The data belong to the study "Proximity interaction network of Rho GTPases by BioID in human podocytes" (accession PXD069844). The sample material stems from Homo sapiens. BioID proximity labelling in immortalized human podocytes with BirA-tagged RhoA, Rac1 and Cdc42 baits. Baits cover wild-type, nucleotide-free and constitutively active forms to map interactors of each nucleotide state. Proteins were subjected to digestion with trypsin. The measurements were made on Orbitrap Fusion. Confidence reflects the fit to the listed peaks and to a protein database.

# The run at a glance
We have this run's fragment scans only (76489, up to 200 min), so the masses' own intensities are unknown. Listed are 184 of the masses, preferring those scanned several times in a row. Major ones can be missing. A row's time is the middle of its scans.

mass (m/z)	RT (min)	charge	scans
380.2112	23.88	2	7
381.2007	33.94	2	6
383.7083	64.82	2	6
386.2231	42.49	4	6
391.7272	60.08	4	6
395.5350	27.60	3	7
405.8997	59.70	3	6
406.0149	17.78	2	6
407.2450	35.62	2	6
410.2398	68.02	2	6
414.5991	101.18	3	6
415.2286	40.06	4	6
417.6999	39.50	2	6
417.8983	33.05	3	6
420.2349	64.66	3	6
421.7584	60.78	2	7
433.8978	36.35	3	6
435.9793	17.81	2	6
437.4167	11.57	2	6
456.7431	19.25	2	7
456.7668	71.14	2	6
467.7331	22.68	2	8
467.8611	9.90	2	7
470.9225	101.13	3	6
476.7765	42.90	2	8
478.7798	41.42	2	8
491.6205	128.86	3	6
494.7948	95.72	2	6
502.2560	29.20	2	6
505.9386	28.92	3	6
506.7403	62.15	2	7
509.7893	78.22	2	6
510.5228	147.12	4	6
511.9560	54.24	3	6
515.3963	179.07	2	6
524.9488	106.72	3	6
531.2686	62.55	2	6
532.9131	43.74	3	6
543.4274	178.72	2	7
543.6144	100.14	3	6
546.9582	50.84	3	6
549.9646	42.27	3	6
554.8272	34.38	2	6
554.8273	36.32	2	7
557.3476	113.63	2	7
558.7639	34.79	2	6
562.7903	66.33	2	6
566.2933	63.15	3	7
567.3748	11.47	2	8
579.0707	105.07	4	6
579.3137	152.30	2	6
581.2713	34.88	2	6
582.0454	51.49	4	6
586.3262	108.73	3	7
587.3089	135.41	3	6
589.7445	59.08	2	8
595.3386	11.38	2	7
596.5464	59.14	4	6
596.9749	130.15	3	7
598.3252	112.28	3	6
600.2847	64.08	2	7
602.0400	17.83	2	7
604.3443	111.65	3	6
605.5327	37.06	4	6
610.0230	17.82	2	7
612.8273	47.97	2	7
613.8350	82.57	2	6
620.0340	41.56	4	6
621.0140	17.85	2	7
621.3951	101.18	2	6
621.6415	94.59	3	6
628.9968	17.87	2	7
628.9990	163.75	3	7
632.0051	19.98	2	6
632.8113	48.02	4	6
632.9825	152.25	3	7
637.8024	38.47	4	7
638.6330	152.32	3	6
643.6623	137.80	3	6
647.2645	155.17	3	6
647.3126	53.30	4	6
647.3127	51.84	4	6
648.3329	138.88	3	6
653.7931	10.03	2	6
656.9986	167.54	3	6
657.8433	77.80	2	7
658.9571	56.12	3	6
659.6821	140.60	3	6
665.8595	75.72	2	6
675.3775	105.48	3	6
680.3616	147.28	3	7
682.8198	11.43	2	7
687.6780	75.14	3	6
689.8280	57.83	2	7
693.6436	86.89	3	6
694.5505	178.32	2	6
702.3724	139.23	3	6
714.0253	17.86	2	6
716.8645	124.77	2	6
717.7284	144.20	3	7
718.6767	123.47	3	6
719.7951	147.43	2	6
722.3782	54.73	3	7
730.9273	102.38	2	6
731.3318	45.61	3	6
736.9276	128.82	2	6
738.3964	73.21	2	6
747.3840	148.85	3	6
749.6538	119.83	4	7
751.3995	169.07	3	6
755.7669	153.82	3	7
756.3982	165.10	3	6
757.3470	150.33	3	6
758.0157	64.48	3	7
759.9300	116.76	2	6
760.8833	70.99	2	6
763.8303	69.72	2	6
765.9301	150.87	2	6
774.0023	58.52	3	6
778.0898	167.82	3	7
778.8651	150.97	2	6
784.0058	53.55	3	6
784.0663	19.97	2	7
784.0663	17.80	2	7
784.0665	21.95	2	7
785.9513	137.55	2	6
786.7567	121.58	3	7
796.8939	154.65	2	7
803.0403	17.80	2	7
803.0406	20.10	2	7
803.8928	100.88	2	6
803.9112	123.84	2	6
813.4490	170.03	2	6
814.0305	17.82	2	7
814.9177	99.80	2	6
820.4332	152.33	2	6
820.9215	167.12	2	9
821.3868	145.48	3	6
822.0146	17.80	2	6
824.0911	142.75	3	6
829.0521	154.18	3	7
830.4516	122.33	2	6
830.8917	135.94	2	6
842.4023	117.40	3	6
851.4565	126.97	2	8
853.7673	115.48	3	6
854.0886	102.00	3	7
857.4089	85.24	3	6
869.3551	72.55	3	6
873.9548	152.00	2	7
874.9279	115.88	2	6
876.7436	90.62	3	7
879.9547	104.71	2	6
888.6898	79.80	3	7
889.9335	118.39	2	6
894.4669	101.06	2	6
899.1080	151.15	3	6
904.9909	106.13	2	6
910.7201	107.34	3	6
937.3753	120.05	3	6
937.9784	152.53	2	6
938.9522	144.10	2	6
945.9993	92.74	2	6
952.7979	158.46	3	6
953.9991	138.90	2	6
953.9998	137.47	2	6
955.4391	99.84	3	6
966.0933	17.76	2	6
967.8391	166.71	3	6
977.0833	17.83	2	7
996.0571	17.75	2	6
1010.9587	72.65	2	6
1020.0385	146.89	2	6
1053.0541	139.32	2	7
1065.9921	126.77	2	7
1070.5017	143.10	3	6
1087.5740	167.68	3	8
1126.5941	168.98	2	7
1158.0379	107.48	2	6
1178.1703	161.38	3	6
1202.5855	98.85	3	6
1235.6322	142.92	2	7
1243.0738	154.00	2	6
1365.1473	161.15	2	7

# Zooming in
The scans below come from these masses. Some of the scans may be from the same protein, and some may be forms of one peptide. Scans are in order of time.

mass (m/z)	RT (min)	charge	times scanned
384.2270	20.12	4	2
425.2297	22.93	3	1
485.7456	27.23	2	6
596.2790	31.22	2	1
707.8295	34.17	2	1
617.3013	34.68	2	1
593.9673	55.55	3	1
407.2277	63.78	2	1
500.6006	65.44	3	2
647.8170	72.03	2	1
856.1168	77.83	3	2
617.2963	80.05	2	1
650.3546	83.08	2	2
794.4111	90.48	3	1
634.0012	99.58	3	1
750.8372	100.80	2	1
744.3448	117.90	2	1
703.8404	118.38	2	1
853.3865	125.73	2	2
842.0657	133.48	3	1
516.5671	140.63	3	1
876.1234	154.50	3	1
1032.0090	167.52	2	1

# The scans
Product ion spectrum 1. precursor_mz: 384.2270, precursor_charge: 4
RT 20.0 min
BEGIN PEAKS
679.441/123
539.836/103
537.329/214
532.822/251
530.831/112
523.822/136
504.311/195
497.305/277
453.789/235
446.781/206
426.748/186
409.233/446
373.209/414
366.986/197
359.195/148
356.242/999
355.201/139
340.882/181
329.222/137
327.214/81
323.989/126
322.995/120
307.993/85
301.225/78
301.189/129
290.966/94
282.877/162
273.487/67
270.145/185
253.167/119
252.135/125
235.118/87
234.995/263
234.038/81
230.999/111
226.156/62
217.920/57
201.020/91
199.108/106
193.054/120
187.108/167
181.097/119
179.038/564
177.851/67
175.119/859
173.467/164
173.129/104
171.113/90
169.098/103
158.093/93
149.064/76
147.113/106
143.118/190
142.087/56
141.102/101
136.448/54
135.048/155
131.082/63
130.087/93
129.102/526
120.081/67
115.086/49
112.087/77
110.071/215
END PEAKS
Putative peptide: none found

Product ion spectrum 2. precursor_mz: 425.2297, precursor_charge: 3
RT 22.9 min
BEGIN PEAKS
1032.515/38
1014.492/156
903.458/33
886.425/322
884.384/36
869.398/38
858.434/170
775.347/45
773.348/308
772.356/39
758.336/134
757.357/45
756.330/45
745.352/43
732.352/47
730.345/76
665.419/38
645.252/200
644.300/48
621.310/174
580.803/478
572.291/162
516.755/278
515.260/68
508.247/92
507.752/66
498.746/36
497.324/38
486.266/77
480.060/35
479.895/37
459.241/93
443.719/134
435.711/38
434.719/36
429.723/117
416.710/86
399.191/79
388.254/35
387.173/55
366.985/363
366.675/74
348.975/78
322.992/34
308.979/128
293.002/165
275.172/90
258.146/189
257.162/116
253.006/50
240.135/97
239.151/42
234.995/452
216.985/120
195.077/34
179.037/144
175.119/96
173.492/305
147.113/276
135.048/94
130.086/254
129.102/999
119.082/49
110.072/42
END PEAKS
Putative peptide: IKDRDEEIQK
Conf.: very strong, 99%
Fragment assignments: y1 = 147.113, y2 = 275.172, y3 = 388.254, y7++ = 459.241, y8 = 1032.515, y8++ = 516.755, y9++ = 580.803, b4++ = 257.162, b7 = 886.425, b7++ = 443.719, y1-H2O = 129.102, y1-NH3 = 130.086, y2-NH3 = 258.146, y8-H2O = 1014.492, y8-H2O++ = 507.752, y8-NH3++ = 508.247, y9-NH3++ = 572.291, b7-NH3 = 869.398, b7-H2O++ = 434.719, a7 = 858.434, KDRD internal = 515.260

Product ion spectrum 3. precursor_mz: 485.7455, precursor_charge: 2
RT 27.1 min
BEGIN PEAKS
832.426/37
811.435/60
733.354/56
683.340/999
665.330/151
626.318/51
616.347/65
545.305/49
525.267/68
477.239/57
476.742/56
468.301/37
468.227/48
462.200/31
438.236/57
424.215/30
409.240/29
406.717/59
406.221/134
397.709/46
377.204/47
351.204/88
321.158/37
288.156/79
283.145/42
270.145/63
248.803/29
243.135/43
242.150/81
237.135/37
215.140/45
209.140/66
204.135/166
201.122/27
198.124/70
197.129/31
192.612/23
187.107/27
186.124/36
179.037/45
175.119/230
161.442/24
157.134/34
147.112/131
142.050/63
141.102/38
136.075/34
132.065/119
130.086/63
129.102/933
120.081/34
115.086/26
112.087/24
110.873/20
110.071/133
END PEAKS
Putative peptide: unknown

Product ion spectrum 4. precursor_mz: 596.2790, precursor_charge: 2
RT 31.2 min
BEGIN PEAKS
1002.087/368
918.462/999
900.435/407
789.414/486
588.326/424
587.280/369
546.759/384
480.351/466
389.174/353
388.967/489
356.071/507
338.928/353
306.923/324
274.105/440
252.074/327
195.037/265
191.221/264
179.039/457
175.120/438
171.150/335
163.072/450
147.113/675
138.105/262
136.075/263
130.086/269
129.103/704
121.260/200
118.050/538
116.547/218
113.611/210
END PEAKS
Putative peptide: unassigned

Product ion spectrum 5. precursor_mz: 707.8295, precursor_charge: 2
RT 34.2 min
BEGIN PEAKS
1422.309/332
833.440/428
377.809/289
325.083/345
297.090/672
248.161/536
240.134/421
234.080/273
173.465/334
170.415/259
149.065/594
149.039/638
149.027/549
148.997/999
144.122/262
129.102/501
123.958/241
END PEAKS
Putative peptide: C[+58.0055]YEKEQQTVTK
Conf.: strong, 90%
Fragment assignments: y2 = 248.161, y7 = 833.440, b2 = 325.083, y1-H2O = 129.102, a2 = 297.090

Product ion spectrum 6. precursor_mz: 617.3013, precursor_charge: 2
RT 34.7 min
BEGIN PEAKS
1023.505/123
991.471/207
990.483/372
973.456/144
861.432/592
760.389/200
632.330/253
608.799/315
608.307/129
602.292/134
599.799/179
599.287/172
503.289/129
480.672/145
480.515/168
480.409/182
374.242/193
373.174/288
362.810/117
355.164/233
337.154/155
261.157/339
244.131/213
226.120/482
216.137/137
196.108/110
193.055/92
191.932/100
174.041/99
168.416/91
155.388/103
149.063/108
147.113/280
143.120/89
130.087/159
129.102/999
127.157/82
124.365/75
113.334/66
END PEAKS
Putative peptide: [+27.9949]-SKETQEELNK
Conf.: strong, 90%
Fragment assignments: y1 = 147.113, y2 = 261.157, y3 = 374.242, y4 = 503.289, y5 = 632.330, y6 = 760.389, y7 = 861.432, y8 = 990.483, b2 = 244.131, b3 = 373.174, b8 = 973.456, y1-H2O = 129.102, y1-NH3 = 130.087, b2-H2O = 226.120, b3-H2O = 355.164, a2 = 216.137, p-H2O++ = 608.307, p-NH3++ = 608.799

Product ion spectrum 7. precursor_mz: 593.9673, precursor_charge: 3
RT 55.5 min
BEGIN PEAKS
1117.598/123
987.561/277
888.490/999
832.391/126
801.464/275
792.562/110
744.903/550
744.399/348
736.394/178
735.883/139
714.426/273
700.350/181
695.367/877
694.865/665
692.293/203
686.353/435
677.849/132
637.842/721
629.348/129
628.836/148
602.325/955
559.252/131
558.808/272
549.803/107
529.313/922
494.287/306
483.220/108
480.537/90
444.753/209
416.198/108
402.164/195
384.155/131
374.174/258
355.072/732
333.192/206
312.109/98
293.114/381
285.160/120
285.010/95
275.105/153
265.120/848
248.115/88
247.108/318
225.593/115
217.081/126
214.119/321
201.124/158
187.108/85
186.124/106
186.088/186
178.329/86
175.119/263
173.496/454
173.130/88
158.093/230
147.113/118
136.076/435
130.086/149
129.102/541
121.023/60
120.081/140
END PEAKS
Putative peptide: EYVNASEVSSGKPVSAR
Conf.: very strong, 99%
Fragment assignments: y1 = 175.119, y3 = 333.192, y5 = 529.313, y7 = 714.426, y8 = 801.464, y9 = 888.490, y9++ = 444.753, y10 = 987.561, y10++ = 494.287, y11++ = 558.808, y12++ = 602.325, y13++ = 637.842, y14++ = 694.865, y15++ = 744.399, b2 = 293.114, y1-NH3 = 158.093, y11-H2O++ = 549.803, y13-H2O++ = 628.836, y14-NH3++ = 686.353, y15-NH3++ = 735.883, b2-H2O = 275.105, b3-H2O = 374.174, b5-H2O = 559.252, a2 = 265.120, NA internal = 186.088, GK internal = 186.124, VS internal = 187.108, VN internal = 214.119, SE internal = 217.081, VNA internal = 285.160, NASE internal = 402.164, imm Y = 136.076, y14++ 13C = 695.367, y15++ 13C = 744.903

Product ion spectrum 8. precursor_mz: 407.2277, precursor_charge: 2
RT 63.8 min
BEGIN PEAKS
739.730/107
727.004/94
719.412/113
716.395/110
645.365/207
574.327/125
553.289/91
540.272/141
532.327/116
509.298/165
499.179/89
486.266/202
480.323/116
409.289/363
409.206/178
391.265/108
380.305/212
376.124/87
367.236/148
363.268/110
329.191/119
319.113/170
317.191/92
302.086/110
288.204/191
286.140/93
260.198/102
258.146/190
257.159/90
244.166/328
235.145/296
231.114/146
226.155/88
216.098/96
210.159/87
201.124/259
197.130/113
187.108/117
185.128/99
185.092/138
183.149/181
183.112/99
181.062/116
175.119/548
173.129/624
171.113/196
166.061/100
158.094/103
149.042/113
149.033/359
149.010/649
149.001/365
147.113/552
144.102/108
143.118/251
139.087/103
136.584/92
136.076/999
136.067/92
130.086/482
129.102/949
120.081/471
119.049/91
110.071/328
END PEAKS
Putative peptide: no confident match

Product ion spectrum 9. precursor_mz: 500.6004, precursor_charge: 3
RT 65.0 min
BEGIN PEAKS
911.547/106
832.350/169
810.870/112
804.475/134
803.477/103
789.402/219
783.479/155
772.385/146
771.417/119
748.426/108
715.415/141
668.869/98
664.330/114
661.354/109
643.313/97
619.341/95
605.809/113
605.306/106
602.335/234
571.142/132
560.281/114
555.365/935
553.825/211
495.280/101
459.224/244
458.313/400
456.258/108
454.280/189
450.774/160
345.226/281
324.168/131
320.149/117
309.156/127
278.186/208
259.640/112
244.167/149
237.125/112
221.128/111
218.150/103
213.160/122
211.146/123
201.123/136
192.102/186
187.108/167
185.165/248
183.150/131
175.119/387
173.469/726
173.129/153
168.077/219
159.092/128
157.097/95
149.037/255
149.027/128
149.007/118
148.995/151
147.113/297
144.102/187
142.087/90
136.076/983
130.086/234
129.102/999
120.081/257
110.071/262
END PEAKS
Putative peptide: YTEHK[+58.0055]DIPLGIR
Conf.: moderate, 75%
Fragment assignments: y1 = 175.119, y3 = 345.226, y4 = 458.313, y5 = 555.365, y5++ = 278.186, y7 = 783.479, y9++ = 553.825, y11++ = 668.869, b6 = 832.350, a2 = 237.125, imm H = 110.071, imm Y = 136.076

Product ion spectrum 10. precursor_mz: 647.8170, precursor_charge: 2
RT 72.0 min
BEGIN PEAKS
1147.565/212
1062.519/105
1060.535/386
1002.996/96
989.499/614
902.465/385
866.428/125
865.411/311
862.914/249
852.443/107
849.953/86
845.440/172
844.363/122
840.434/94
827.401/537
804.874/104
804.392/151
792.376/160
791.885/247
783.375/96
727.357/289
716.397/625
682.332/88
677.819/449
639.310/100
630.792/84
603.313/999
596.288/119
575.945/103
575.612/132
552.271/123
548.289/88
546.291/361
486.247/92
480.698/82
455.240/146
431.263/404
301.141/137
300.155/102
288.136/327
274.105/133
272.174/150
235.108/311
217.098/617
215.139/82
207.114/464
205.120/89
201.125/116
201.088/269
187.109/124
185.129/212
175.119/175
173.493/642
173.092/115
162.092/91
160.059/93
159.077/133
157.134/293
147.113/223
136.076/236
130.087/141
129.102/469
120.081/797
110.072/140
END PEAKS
Putative peptide: unassigned

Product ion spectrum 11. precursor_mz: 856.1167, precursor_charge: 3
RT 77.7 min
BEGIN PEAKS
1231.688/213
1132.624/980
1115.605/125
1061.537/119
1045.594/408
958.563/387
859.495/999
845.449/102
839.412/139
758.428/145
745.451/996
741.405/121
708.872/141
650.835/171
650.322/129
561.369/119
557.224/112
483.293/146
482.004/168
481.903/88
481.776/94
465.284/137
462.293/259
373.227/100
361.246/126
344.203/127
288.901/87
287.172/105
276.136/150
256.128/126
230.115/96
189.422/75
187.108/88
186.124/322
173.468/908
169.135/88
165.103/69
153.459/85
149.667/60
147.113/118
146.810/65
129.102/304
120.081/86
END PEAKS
Putative peptide: GKTPVFQSSQTSSVSSVNPSVTTIK
Conf.: very strong, 99%
Fragment assignments: y1 = 147.113, y3 = 361.246, y4 = 462.293, y5 = 561.369, y7 = 745.451, y7++ = 373.227, y8 = 859.495, y9 = 958.563, y10 = 1045.594, y11 = 1132.624, y12 = 1231.688, b2 = 186.124, b3 = 287.172, b5 = 483.293, b7 = 758.428, b8 = 845.449, y1-H2O = 129.102, y11-NH3 = 1115.605, b5-H2O = 465.284, b7-NH3 = 741.405, b14-H2O++ = 708.872, SV internal = 187.108, QT internal = 230.115, FQ internal = 276.136, imm F = 120.081

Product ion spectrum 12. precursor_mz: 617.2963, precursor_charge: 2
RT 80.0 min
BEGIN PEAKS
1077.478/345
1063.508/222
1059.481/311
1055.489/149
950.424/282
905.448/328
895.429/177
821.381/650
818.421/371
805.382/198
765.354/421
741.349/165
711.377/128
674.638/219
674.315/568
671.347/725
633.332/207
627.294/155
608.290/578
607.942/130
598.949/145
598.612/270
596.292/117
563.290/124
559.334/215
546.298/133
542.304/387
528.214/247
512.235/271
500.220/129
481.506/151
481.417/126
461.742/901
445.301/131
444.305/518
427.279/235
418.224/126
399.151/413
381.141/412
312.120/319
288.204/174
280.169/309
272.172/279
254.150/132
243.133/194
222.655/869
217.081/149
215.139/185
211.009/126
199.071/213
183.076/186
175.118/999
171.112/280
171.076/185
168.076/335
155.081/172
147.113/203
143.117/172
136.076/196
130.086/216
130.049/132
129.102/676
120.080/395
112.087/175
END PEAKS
Putative peptide: [-17.0265]-QAESFEDLRR
Conf.: very strong, 98%
Fragment assignments: y1 = 175.118, y3 = 444.305, y4 = 559.334, y6++ = 418.224, y7++ = 461.742, b2 = 183.076, b3 = 312.120, b4 = 399.151, b9 = 1059.481, y3-NH3 = 427.279, y4-NH3 = 542.304, y5-NH3 = 671.347, y6-NH3 = 818.421, y7-NH3 = 905.448, b4-H2O = 381.141, b5-H2O = 528.214, a2 = 155.081, p-H2O++ = 608.290, ES-H2O internal = 199.071, ES internal = 217.081, imm R-NH3 = 112.087, imm F = 120.080

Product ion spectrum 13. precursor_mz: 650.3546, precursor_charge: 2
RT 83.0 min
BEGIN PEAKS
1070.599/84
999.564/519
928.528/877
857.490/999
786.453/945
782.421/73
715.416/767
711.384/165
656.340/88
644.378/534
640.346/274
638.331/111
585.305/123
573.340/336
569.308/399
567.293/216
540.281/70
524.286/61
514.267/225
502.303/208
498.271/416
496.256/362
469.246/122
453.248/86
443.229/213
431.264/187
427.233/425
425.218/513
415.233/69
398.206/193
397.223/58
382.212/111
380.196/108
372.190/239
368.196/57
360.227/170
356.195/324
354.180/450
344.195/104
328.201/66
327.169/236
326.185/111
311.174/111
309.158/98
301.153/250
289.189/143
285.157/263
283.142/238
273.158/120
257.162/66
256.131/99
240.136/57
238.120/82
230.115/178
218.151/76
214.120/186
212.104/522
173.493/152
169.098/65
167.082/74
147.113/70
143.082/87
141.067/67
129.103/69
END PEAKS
Putative peptide: no confident match

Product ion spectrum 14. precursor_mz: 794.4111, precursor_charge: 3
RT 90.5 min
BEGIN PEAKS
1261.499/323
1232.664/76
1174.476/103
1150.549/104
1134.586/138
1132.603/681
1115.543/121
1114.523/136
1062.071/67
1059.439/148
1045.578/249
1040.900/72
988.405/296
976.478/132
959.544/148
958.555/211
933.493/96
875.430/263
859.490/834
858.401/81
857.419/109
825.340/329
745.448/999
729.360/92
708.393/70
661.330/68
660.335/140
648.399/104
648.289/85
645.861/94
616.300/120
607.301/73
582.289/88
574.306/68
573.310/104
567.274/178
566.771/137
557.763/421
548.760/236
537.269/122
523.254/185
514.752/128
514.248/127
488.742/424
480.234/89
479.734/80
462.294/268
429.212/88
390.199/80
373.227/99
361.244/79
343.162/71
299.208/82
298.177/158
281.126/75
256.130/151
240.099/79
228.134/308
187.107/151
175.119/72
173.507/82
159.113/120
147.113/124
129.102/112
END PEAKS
Compared with scan 11, the neutral mass is about 185.12 Da lighter. The peaks in common include that scan's y3, y4, y7, y7++, y8, y9, y10 and y11. Shifted by that mass: that scan's b5 to 298.177 (b3 here), b7 to 573.310 (b5 here), b8 to 660.335 (b6 here).
Putative peptide: TPVFQSSQTSSVSSVNPSVTTIK
Conf.: very strong, 99%
Fragment assignments: y1 = 147.113, y3 = 361.244, y4 = 462.294, y6 = 648.399, y7 = 745.448, y7++ = 373.227, y8 = 859.490, y9 = 958.555, y10 = 1045.578, y11 = 1132.603, b3 = 298.177, b5 = 573.310, b6 = 660.335, b8 = 875.430, b9 = 976.478, b11 = 1150.549, y1-H2O = 129.102, b7-H2O = 729.360, b8-H2O = 857.419, b8-NH3 = 858.401, SV-CO internal = 159.113, SV internal = 187.107
Likely interfering peptide: GGLVSDAYGEDDFSR, 2+, precursor 794.35. Ions: y1 = 175.119, b3 = 228.134, y7 = 825.340, y8 = 988.405, y9 = 1059.439, y11 = 1261.499

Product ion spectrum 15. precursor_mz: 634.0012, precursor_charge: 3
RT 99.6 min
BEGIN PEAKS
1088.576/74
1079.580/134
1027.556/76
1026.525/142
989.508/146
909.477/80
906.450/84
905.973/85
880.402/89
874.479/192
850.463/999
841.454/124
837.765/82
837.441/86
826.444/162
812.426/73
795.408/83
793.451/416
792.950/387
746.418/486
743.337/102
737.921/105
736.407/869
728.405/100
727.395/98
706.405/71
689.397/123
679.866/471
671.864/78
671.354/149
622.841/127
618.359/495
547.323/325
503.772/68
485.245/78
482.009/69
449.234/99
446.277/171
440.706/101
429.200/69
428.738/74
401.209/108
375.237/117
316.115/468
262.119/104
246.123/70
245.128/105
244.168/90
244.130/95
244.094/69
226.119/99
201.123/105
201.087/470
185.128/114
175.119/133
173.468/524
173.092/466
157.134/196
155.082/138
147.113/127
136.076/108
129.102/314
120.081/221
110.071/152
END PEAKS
Putative peptide: AEDLLNRVDQGAATALSR
Conf.: very strong, 99%
Fragment assignments: y1 = 175.119, y3 = 375.237, y4 = 446.277, y5 = 547.323, y6 = 618.359, y7 = 689.397, y8 = 746.418, y9 = 874.479, y10 = 989.508, y11 = 1088.576, y12++ = 622.841, y13++ = 679.866, y14++ = 736.407, y15++ = 792.950, y16++ = 850.463, b2 = 201.087, b3 = 316.115, b4 = 429.200, b7 = 812.426, b9 = 1026.525, y2-NH3 = 245.128, y8-H2O = 728.405, y9-H2O++ = 428.738, y13-NH3++ = 671.354, y14-H2O++ = 727.395, y16-H2O++ = 841.454, y17-H2O++ = 905.973, b7-NH3 = 795.408, a2 = 173.092, AL-CO internal = 157.134, AL internal = 185.128, LS internal = 201.123, AAT-H2O internal = 226.119, DQ internal = 244.094, AAT internal = 244.130, y15++ 13C = 793.451

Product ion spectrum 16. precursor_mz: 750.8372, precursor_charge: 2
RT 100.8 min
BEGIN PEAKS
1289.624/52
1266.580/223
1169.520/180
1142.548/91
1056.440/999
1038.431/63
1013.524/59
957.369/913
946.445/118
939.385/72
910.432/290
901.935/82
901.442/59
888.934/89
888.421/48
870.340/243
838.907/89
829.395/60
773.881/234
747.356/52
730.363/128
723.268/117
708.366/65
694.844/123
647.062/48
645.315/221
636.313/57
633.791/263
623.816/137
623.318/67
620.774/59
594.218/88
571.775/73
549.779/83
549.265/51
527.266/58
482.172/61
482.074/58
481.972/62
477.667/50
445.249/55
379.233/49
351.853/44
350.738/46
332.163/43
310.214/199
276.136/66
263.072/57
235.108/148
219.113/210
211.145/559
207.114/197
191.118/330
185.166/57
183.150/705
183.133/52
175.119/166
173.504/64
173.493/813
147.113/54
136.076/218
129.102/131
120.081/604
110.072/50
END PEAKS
Putative peptide: YAPIVSFEEC[+58.0055]ER
Conf.: very strong, 99%
Fragment assignments: y1 = 175.119, y4 = 594.218, y5 = 723.268, y6 = 870.340, y7 = 957.369, y8 = 1056.440, y9 = 1169.520, y10 = 1266.580, y10++ = 633.791, b2 = 235.108, b3 = 332.163, b4 = 445.249, y8-H2O = 1038.431, a2 = 207.114, PI-CO internal = 183.150, PI internal = 211.145, PIV internal = 310.214, imm F = 120.081, imm Y = 136.076

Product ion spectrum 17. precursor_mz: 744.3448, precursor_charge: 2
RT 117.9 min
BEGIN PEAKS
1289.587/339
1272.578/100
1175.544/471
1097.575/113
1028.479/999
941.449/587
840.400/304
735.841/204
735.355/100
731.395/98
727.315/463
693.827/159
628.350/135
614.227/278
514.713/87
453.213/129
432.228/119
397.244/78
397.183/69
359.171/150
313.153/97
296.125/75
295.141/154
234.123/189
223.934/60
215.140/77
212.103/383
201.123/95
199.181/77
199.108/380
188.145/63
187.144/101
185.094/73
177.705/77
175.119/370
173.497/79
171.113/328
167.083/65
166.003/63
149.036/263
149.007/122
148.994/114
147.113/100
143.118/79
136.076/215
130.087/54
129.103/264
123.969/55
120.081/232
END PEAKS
Putative peptide: TPNFSTLLC[+58.0055]YDR
Conf.: very strong, 99%
Fragment assignments: y1 = 175.119, y3 = 453.213, y4 = 614.227, y5 = 727.315, y6 = 840.400, y7 = 941.449, y8 = 1028.479, y9 = 1175.544, y10 = 1289.587, y11++ = 693.827, b2 = 199.108, b3 = 313.153, y10-NH3 = 1272.578, b3-H2O = 295.141, b3-NH3 = 296.125, a2 = 171.113, p-H2O++ = 735.355, p-NH3++ = 735.841, TL-CO internal = 187.144, PN internal = 212.103, TL internal = 215.140, PNF internal = 359.171, imm F = 120.081, imm Y = 136.076

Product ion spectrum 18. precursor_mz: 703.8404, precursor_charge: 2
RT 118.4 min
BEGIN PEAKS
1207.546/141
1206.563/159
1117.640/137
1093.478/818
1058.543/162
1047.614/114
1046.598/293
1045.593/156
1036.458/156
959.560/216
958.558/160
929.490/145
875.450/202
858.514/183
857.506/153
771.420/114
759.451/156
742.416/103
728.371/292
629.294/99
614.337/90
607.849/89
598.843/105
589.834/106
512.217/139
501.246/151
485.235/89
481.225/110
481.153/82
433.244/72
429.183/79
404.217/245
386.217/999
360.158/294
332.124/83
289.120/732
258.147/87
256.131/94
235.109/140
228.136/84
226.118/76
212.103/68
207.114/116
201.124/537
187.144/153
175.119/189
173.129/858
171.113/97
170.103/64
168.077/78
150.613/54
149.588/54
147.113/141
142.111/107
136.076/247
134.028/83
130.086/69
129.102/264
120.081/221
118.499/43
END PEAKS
Putative peptide: SLIGC[+58.0055]FNLDPNR
Conf.: very strong, 99%
Fragment assignments: y1 = 175.119, y3 = 386.217, y4 = 501.246, y5 = 614.337, y6 = 728.371, y7 = 875.450, y8 = 1036.458, y9 = 1093.478, y10 = 1206.563, b2 = 201.124, a2 = 173.129, IG internal = 171.113, PN internal = 212.103, NL internal = 228.136, imm F = 120.081

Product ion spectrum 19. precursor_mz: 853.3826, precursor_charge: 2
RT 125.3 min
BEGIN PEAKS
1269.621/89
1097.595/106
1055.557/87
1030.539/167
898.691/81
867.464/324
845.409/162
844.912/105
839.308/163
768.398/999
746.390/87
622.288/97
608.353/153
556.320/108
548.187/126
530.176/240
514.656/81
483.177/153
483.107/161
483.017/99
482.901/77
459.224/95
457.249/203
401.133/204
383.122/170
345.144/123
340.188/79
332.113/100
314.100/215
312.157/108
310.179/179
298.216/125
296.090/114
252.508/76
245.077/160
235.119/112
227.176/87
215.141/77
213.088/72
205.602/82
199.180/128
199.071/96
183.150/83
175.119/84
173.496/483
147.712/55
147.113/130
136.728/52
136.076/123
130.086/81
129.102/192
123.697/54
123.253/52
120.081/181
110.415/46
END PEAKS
Putative peptide: [+27.9949]-ESSSEQYVPDVFYK
Conf.: moderate, 80%
Fragment assignments: y1 = 147.113, y2 = 310.179, y3 = 457.249, y4 = 556.320, y6 = 768.398, y7 = 867.464, y8 = 1030.539, b2 = 245.077, b3 = 332.113, b5 = 548.187, b7 = 839.308, y1-H2O = 129.102, y1-NH3 = 130.086, y10-H2O = 1269.621, b3-H2O = 314.100, b4-H2O = 401.133, b5-H2O = 530.176, PD internal = 213.088, VPD internal = 312.157, SEQ internal = 345.144, PDVF internal = 459.224, PDVFY internal = 622.288, imm F = 120.081, imm Y = 136.076

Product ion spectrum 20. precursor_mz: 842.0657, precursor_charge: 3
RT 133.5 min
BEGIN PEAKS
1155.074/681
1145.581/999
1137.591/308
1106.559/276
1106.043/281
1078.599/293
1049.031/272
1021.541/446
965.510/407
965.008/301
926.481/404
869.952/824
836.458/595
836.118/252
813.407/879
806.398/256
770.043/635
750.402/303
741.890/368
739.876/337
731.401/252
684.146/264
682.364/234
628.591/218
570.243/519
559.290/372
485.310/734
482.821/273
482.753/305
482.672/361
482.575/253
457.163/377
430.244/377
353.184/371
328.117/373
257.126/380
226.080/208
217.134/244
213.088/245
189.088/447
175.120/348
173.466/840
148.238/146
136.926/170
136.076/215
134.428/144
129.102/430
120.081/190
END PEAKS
Putative peptide: SEPDDELLFDFLNSSQKEPTGR
Conf.: strong, 90%
Fragment assignments: y1 = 175.120, y4 = 430.244, y5 = 559.290, y12++ = 682.364, y13++ = 739.876, y14++ = 813.407, y15++ = 869.952, y16++ = 926.481, y19++ = 1106.043, y20-H2O++ = 1145.581, a2 = 189.088, PDD internal = 328.117, EPDD internal = 457.163, PDDEL internal = 570.243, imm F = 120.081

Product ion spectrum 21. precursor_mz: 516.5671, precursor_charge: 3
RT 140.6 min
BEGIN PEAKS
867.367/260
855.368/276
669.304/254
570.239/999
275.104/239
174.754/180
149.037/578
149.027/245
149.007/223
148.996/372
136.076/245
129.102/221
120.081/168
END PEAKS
Putative peptide: C[+58.0055]IFSAIDAVYC[+58.0055]AR
Conf.: strong, 90%
Fragment assignments: y4 = 570.239, y5 = 669.304, y7 = 855.368, b2 = 275.104, imm F = 120.081, imm Y = 136.076

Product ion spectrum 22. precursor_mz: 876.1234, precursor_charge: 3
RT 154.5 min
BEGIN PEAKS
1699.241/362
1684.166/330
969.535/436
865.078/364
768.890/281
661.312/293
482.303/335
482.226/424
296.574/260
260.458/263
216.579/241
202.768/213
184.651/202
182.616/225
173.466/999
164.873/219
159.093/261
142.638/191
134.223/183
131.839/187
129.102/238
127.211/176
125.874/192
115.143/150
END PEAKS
Putative peptide: no confident match

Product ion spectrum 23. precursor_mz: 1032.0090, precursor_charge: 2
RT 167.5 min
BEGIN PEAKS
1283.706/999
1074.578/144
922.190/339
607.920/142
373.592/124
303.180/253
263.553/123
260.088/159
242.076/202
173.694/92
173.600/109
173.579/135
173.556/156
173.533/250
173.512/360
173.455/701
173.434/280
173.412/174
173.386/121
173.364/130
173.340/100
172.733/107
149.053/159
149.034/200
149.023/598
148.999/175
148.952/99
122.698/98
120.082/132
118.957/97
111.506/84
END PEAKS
Putative peptide: DSGLFC[+58.0055]VPLTALLEQDQR
Conf.: weak, 60%
Fragment assignments: y2 = 303.180, y11 = 1283.706, b3 = 260.088, b3-H2O = 242.076, imm F = 120.082

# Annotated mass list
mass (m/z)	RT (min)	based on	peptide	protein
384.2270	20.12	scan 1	unknown	-
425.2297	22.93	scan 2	IKDRDEEIQK	GOLGA5
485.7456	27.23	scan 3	unknown	-
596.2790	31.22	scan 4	unknown	-
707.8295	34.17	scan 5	C[+58.0055]YEKEQQTVTK	UACA
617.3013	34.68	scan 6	[+27.9949]-SKETQEELNK	GOLGA5
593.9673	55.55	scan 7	EYVNASEVSSGKPVSAR	ZNF185
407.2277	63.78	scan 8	unknown	-
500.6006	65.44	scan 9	YTEHK[+58.0055]DIPLGIR (uncertain)	NPLOC4, if the peptide is right
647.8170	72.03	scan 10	unknown	-
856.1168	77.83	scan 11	GKTPVFQSSQTSSVSSVNPSVTTIK	GOLGA5
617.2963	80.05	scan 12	[-17.0265]-QAESFEDLRR	THOC2
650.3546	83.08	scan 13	unknown	-
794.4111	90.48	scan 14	TPVFQSSQTSSVSSVNPSVTTIK	GOLGA5
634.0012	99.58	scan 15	AEDLLNRVDQGAATALSR	GOLGA5
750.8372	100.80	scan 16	YAPIVSFEEC[+58.0055]ER	UACA
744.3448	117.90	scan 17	TPNFSTLLC[+58.0055]YDR	THOC2
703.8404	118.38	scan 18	SLIGC[+58.0055]FNLDPNR	THOC2
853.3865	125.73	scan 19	[+27.9949]-ESSSEQYVPDVFYK (uncertain)	NPLOC4, if the peptide is right
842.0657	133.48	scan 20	SEPDDELLFDFLNSSQKEPTGR	GOLGA5
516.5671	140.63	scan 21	C[+58.0055]IFSAIDAVYC[+58.0055]AR	THOC2
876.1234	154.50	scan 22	unknown	-
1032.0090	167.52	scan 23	DSGLFC[+58.0055]VPLTALLEQDQR (uncertain)	ARHGAP18, if the peptide is right

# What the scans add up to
- Scans 2, 6, 11, 14, 15 and 20: 6 peptides of Golgin subfamily A member 5 (GOLGA5, Q8TBA6). These scans cover residues 11-28, 116-137, 145-169, 252-261 and 560-569 of its 731 residues.
- Scans 5 and 16: 2 peptides of Uveal autoantigen with coiled-coil domains and ankyrin repeats (UACA, Q9BZF9). These scans cover residues 985-996 and 1141-1151 of its 1416 residues.
- Scans 12, 17, 18 and 21: 4 peptides of THO complex subunit 2 (THOC2, Q8NI27). These scans cover residues 198-209, 420-429, 986-998 and 1008-1019 of its 1593 residues.